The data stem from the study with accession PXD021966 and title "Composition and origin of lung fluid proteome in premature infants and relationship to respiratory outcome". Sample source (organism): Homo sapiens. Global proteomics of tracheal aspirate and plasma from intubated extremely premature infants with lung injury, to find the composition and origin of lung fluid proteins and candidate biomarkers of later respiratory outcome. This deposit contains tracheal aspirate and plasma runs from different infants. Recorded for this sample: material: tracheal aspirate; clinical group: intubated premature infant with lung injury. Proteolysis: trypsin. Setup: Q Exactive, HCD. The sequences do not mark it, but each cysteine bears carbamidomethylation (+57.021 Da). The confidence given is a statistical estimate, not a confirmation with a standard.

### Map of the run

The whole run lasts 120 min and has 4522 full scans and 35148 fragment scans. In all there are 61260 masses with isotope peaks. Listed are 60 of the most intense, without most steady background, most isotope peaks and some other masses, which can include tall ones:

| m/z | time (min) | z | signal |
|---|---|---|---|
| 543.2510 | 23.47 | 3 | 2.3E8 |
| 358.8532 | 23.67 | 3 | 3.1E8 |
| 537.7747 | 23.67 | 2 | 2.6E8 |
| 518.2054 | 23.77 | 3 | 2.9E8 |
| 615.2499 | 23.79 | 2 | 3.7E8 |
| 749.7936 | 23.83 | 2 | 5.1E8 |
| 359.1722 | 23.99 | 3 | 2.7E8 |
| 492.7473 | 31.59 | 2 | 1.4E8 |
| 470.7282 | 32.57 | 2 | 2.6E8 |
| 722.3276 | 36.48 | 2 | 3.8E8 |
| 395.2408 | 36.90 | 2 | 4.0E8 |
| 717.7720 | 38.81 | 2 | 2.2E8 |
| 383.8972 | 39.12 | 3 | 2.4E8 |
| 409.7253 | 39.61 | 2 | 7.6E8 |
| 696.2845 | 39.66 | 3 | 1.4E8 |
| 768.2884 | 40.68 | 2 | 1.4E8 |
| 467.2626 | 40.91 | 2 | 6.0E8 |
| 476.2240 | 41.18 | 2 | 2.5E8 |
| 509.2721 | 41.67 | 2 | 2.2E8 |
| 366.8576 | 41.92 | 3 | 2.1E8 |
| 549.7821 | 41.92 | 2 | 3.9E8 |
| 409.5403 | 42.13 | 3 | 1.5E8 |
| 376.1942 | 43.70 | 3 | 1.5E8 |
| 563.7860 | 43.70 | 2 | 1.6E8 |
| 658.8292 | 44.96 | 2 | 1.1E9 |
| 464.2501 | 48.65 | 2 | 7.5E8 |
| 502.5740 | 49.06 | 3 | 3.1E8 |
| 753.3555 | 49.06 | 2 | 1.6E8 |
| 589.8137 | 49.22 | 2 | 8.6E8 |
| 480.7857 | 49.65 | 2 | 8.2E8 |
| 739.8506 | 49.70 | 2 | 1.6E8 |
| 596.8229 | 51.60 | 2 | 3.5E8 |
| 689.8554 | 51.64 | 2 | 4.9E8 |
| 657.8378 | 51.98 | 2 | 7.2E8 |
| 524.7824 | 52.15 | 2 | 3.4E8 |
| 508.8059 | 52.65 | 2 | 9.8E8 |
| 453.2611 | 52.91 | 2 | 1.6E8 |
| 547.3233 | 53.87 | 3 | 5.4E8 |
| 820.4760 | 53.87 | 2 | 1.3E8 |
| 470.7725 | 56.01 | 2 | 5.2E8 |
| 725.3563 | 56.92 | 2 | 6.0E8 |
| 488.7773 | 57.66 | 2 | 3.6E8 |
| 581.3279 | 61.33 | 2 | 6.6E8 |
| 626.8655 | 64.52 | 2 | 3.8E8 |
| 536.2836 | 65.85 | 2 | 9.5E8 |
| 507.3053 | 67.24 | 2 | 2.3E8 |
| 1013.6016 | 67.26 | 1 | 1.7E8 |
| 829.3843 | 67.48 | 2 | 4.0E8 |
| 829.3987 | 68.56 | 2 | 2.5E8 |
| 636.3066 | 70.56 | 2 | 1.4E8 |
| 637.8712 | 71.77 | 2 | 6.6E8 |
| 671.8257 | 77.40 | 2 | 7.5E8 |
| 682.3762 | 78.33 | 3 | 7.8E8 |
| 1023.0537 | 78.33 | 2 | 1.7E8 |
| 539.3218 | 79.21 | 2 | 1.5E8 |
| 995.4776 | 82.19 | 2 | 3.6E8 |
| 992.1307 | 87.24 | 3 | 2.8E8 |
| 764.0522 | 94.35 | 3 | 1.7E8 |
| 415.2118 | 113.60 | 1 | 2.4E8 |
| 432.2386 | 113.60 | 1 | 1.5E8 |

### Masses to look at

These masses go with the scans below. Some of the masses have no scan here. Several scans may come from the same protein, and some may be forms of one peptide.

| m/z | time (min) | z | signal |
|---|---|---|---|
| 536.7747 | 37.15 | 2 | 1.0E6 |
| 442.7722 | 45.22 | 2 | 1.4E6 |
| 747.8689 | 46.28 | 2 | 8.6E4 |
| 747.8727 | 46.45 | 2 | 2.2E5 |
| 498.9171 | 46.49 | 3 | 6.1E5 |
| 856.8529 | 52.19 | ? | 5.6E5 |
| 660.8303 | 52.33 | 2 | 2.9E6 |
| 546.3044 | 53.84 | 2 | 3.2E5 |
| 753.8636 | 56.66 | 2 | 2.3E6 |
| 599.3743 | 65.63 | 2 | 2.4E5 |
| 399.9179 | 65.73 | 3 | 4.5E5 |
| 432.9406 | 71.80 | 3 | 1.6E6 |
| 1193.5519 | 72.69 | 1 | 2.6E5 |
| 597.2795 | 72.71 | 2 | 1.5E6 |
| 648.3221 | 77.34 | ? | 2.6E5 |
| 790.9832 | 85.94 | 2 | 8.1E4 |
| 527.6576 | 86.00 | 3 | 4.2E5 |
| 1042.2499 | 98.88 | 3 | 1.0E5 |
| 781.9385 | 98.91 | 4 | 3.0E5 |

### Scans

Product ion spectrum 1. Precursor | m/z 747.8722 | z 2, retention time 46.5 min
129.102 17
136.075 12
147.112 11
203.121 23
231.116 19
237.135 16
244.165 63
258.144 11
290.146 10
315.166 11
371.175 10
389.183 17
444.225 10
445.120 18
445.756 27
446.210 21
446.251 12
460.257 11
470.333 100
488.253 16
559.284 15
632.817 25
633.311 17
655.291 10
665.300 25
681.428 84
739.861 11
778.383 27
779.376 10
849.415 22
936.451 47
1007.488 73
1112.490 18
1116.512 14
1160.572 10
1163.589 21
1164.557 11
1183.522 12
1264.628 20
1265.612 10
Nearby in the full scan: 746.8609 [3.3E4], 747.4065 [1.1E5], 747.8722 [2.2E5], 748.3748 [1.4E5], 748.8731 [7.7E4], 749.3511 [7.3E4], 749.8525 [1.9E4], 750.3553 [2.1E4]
Explained peaks: 665.30 y5+ | 778.38 y6+ +L | 849.42 y7+ +A | 936.45 y8+ +S | 1007.49 y9+ +A | 1163.59 y11+ +GV | 1264.63 y12+ +T | 632.82 y12++ | 231.12 b2+ +MV | 389.18 b4+ +TG | 488.25 b5+ +V | 559.28 b6+ +A | 371.18 b4-H2O+ | 203.12 a2+ | 460.26 a5+ | 258.14 int. VTG | 315.17 int. GVAS | 136.08 imm. Y
Rank 1: MVTGVASALSSRYH[Oxidation] - likely

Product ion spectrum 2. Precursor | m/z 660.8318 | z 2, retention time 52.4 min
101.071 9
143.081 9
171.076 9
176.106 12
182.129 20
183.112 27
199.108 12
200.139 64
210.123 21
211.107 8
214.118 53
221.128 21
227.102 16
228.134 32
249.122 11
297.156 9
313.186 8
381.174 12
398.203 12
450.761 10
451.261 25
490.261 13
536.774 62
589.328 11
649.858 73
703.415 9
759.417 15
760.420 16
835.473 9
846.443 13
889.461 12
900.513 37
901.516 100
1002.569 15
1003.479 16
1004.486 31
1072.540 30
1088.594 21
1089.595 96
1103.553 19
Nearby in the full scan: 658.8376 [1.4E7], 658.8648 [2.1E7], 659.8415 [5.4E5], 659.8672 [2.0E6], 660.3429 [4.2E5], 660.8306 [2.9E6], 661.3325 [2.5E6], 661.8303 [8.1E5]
Explained peaks: -
Rank 1: no reliable match

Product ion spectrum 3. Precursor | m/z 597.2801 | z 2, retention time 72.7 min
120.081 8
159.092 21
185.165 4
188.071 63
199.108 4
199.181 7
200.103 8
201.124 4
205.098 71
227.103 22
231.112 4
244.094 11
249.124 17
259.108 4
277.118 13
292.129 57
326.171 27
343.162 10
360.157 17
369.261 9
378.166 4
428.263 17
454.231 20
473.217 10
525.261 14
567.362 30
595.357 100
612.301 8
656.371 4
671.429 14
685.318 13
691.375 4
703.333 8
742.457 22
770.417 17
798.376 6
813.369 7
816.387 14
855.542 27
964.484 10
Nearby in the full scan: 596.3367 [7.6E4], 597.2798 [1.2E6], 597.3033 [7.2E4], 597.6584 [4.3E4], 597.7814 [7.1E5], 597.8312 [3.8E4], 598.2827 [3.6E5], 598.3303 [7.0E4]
Explained peaks: 205.10 y1+ +W | 292.13 y2+ +S | 816.39 y7+ | 277.12 b2+ +EF | 378.17 b3+ +T | 703.33 b6+ +PEV | 473.22 y4-H2O+ | 798.38 y7-H2O+ | 259.11 b2-H2O+ | 360.16 b3-H2O+ | 685.32 b6-H2O+ | 813.37 b7-H2O+ | 249.12 a2+ | 326.17 int. PEV | 454.23 int. PEVQ | 612.30 int. PEVQAS | 120.08 imm. F | 159.09 imm. W
Rank 1: EFTPEVQASW - confident

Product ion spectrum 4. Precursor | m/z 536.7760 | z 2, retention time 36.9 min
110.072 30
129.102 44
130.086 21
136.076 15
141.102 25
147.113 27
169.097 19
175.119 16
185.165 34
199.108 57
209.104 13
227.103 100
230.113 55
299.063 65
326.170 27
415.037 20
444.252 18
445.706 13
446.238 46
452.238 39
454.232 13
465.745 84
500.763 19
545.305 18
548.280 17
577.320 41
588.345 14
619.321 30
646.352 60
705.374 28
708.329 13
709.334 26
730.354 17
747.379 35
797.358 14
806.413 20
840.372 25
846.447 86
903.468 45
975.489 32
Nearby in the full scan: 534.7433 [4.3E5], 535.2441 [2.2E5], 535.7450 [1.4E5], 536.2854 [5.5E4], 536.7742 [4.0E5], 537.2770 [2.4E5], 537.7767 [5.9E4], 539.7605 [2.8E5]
Explained peaks: 147.11 y1+ +K | 548.28 y4+ +SWQ | 619.32 y5+ +A | 747.38 y6+ +Q | 846.45 y7+ +V | 975.49 y8+ +E | 227.10 b2+ +PE | 326.17 b3+ +V | 454.23 b4+ +Q | 129.10 y1-H2O+ | 130.09 y1-NH3+ | 730.35 y6-NH3+ | 199.11 a2+
Rank 1: PEVQASWQK - confident

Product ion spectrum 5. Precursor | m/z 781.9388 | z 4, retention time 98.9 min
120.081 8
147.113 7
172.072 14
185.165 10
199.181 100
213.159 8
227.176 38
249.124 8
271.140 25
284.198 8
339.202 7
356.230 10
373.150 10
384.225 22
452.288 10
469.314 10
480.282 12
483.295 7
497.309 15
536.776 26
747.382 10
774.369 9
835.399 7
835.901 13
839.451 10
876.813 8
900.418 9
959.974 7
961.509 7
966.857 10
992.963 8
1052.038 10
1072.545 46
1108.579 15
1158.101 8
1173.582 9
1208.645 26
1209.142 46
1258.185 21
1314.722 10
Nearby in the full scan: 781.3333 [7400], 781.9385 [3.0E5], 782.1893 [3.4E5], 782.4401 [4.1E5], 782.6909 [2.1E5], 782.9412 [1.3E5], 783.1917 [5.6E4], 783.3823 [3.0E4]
Explained peaks: 147.11 y1+ +K | 747.38 y6+ | 1072.55 y9+ +PEV | 536.78 y9++ | 1173.58 y10+ +T | 959.97 y16++ | 1052.04 y18++ +AI | 1108.58 y19++ +L | 1208.65 y21++ +TV | 1314.72 y23++ +LV | 876.81 y23+++ | 966.86 y26+++ +GNV | 227.18 b2+ +LL | 284.20 b3+ +G | 497.31 b5+ +NV | 480.28 b5-NH3+ | 199.18 a2+ | 469.31 a5+ | 172.07 int. GN | 185.17 int. VL-CO | 213.16 int. VL | 249.12 int. FT | 271.14 int. GNV | 384.23 int. LGNV | 120.08 imm. F | 1209.14 y21++ iso1
Rank 1: LLGNVLVTVLAIHFGKEFTPEVQASWQK - probable

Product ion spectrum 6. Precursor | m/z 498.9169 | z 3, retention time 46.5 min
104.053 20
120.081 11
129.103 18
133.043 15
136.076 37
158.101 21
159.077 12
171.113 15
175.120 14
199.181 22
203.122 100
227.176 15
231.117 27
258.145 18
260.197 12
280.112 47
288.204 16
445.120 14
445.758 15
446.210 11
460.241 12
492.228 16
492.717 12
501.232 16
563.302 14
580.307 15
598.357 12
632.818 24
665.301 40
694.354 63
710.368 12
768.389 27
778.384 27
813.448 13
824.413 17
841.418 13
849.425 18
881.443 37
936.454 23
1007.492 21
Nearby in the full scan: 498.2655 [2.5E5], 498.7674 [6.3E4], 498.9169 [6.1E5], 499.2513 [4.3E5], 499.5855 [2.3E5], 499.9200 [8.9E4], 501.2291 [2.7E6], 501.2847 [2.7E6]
Explained peaks: 665.30 y5+ | 778.38 y6+ +L | 849.43 y7+ +A | 936.45 y8+ +S | 1007.49 y9+ +A | 632.82 y12++ +TGV | 231.12 b2+ +MV | 203.12 a2+ | 258.15 int. VTG | 104.05 imm. M | 136.08 imm. Y
Rank 1: MVTGVASALSSRYH[Oxidation] - possible

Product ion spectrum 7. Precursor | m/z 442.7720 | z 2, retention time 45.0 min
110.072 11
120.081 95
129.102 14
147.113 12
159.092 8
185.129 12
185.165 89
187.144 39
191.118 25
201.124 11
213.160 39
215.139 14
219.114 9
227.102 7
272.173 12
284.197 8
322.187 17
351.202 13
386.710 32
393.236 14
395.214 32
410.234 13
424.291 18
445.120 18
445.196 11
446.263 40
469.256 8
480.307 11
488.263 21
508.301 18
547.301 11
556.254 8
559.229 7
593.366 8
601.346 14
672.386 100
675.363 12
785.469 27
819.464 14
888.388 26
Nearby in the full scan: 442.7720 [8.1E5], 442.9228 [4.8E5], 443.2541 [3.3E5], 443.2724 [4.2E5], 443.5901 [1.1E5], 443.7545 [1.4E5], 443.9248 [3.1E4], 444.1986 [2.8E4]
Explained peaks: 147.11 y1+ +K | 351.20 y3+ +FG | 488.26 y4+ +H | 601.35 y5+ +I | 672.39 y6+ +A | 785.47 y7+ +L | 393.24 y7++ | 213.16 b2+ +VL | 284.20 b3+ +A | 129.10 y1-H2O+ | 185.17 a2+ | 185.13 int. LA | 322.19 int. AIH | 469.26 int. AIHF | 110.07 imm. H | 120.08 imm. F
Rank 1: VLAIHFGK - confident

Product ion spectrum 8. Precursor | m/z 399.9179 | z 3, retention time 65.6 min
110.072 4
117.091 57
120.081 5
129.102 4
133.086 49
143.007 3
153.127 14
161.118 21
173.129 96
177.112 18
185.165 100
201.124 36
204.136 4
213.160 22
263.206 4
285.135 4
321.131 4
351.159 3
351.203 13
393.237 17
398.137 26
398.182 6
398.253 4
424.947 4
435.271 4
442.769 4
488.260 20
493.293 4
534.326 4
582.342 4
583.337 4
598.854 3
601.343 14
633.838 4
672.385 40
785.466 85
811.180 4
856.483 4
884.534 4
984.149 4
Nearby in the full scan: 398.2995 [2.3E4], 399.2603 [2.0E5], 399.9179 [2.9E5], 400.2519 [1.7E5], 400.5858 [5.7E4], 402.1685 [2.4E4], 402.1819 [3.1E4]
Relative to scan 7, the neutral mass is about 313.20 Da heavier. Shared peaks include that scan's y3+, y4+, y5+, y6+, y7+ and y7++.
Explained peaks: 204.14 y2+ +GK | 351.20 y3+ +F | 488.26 y4+ +H | 601.34 y5+ +I | 672.39 y6+ +A | 785.47 y7+ +L | 393.24 y7++ | 884.53 y8+ +V | 442.77 y8++ | 493.29 y9++ +T | 213.16 b2+ +LV | 129.10 y1-H2O+ | 185.17 a2+ | 173.13 int. VT-CO | 201.12 int. VT | 285.14 int. HF | 435.27 int. LAIH | 110.07 imm. H | 120.08 imm. F
Rank 1: LVTVLAIHFGK - confident

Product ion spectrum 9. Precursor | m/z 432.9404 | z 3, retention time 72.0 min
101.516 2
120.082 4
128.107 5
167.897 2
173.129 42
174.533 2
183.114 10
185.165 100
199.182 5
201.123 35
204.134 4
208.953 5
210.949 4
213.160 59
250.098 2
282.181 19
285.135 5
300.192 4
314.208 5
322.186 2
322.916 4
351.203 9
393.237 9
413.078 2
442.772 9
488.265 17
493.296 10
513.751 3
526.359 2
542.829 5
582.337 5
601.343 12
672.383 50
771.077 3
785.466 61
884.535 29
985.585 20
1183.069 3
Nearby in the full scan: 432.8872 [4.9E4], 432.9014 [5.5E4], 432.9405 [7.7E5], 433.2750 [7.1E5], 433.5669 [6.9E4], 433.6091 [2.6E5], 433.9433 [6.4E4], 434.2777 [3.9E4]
Against scan 8, the neutral mass is about 99.07 Da heavier. The peaks in common include scan 8's y4+, y5+, y6+, y7+, y7++, y8+, y8++ and y9++.
Explained peaks: 204.13 y2+ +GK | 351.20 y3+ +F | 488.27 y4+ +H | 601.34 y5+ +I | 672.38 y6+ +A | 785.47 y7+ +L | 393.24 y7++ | 884.54 y8+ +V | 442.77 y8++ | 985.59 y9+ +T | 493.30 y9++ | 542.83 y10++ +V | 213.16 b2+ +VL | 185.17 a2+ | 173.13 int. VT-CO | 183.11 int. VT-H2O | 201.12 int. VT | 282.18 int. VTV-H2O | 285.14 int. HF | 300.19 int. VTV | 314.21 int. LVT | 322.19 int. AIH | 120.08 imm. F
Rank 1: VLVTVLAIHFGK - confident

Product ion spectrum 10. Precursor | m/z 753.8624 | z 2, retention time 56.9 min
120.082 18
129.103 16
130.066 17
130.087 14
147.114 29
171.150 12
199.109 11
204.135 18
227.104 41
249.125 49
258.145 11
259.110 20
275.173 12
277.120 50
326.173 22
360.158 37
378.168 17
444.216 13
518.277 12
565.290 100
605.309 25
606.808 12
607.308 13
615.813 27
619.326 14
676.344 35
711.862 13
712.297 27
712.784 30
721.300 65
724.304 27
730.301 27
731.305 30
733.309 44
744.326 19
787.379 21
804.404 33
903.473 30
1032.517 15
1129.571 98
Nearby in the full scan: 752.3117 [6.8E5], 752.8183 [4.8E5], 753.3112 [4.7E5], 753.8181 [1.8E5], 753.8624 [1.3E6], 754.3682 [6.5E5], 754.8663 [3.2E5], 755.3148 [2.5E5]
Explained peaks: -
Rank 1: none found

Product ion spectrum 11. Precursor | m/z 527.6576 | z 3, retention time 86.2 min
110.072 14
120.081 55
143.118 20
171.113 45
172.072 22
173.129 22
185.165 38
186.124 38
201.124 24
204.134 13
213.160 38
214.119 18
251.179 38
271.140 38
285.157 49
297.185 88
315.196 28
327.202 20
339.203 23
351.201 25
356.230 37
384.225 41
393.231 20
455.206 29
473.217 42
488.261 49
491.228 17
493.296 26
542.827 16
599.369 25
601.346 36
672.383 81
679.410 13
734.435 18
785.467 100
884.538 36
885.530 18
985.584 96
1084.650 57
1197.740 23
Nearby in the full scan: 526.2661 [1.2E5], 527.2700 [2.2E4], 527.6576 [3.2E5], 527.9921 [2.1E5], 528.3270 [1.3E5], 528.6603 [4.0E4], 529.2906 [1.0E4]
Relative to scan 9, the neutral mass is about 284.15 Da heavier. Shared peaks include scan 9's y5+, y6+, y7+, y7++, y8+, y9+, y9++ and y10++.
Explained peaks: 204.13 y2+ +GK | 351.20 y3+ +F | 488.26 y4+ +H | 601.35 y5+ +I | 672.38 y6+ +A | 785.47 y7+ +L | 393.23 y7++ | 884.54 y8+ +V | 985.58 y9+ +T | 493.30 y9++ | 1084.65 y10+ +V | 542.83 y10++ | 1197.74 y11+ +L | 599.37 y11++ | 734.44 y14++ +GNV | 171.11 b2+ +LG | 285.16 b3+ +N | 384.23 b4+ +V | 186.12 y2-H2O+ | 679.41 b7-H2O+ | 143.12 a2+ | 356.23 a4+ | 172.07 int. GN | 173.13 int. VT-CO | 185.17 int. VL-CO | 201.12 int. VT | 213.16 int. VL | 214.12 int. NV | 271.14 int. GNV | 327.20 int. NVL | 110.07 imm. H | 120.08 imm. F
Rank 1: LGNVLVTVLAIHFGK - confident

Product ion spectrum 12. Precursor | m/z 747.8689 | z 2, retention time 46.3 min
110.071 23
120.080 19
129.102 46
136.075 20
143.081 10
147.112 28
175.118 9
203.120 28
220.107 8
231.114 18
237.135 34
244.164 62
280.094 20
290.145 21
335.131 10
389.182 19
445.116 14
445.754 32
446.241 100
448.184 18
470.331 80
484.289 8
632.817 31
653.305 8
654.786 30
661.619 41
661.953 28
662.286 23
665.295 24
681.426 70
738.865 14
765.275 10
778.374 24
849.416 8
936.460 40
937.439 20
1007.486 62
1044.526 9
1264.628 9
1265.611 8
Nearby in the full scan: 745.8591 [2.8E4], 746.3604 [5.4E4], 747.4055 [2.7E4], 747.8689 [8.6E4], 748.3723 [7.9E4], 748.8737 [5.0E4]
Explained peaks: 335.13 y2+ +YH[Oxidation] | 665.30 y5+ +SSR | 778.37 y6+ +L | 849.42 y7+ +A | 936.46 y8+ +S | 1007.49 y9+ +A | 1264.63 y12+ +TGV | 632.82 y12++ | 231.11 b2+ +MV | 389.18 b4+ +TG | 203.12 a2+ | 738.87 p-H2O++ | 110.07 imm. H | 136.08 imm. Y
Rank 1: MVTGVASALSSRYH[Oxidation] - likely

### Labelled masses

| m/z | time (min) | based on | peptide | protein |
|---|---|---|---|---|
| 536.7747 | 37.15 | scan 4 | PEVQASWQK | HBG2 (or a close relative) |
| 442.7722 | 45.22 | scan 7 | VLAIHFGK | HBG2 (or a close relative) |
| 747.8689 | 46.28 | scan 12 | MVTGVASALSSRYH[Oxidation] (uncertain) | HBG2 (or a close relative), if the peptide is right |
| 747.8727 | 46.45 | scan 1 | MVTGVASALSSRYH[Oxidation] (uncertain) | HBG2 (or a close relative), if the peptide is right |
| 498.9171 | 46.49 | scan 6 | MVTGVASALSSRYH[Oxidation] (only a guess) | HBG2 (or a close relative), if the peptide is right |
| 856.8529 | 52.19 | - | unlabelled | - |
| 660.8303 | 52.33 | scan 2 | unlabelled | - |
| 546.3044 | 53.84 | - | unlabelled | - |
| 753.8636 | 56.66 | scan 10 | unlabelled | - |
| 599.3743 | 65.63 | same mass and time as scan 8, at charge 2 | LVTVLAIHFGK | HBG2 (or a close relative) |
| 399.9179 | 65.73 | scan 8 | LVTVLAIHFGK | HBG2 (or a close relative) |
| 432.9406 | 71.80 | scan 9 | VLVTVLAIHFGK | HBG2 (or a close relative) |
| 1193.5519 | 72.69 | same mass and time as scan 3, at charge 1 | EFTPEVQASW | HBG2 (or a close relative) |
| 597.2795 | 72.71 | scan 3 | EFTPEVQASW | HBG2 (or a close relative) |
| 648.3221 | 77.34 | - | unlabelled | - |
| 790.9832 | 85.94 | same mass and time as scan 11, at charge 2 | LGNVLVTVLAIHFGK | HBG2 (or a close relative) |
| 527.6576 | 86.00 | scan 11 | LGNVLVTVLAIHFGK | HBG2 (or a close relative) |
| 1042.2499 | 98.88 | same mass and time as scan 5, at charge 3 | LLGNVLVTVLAIHFGKEFTPEVQASWQK | HBG2 (or a close relative) |
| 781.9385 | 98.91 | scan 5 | LLGNVLVTVLAIHFGKEFTPEVQASWQK | HBG2 (or a close relative) |

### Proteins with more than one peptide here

- Scans 3, 4, 5, 7, 8, 9 and 11: 7 peptides of Hemoglobin subunit gamma-2 (HBG2, P69892). These scans cover residues 106-133 of its 147 residues. Each could also come from a close relative. Scans 1, 6 and 12 may belong here too.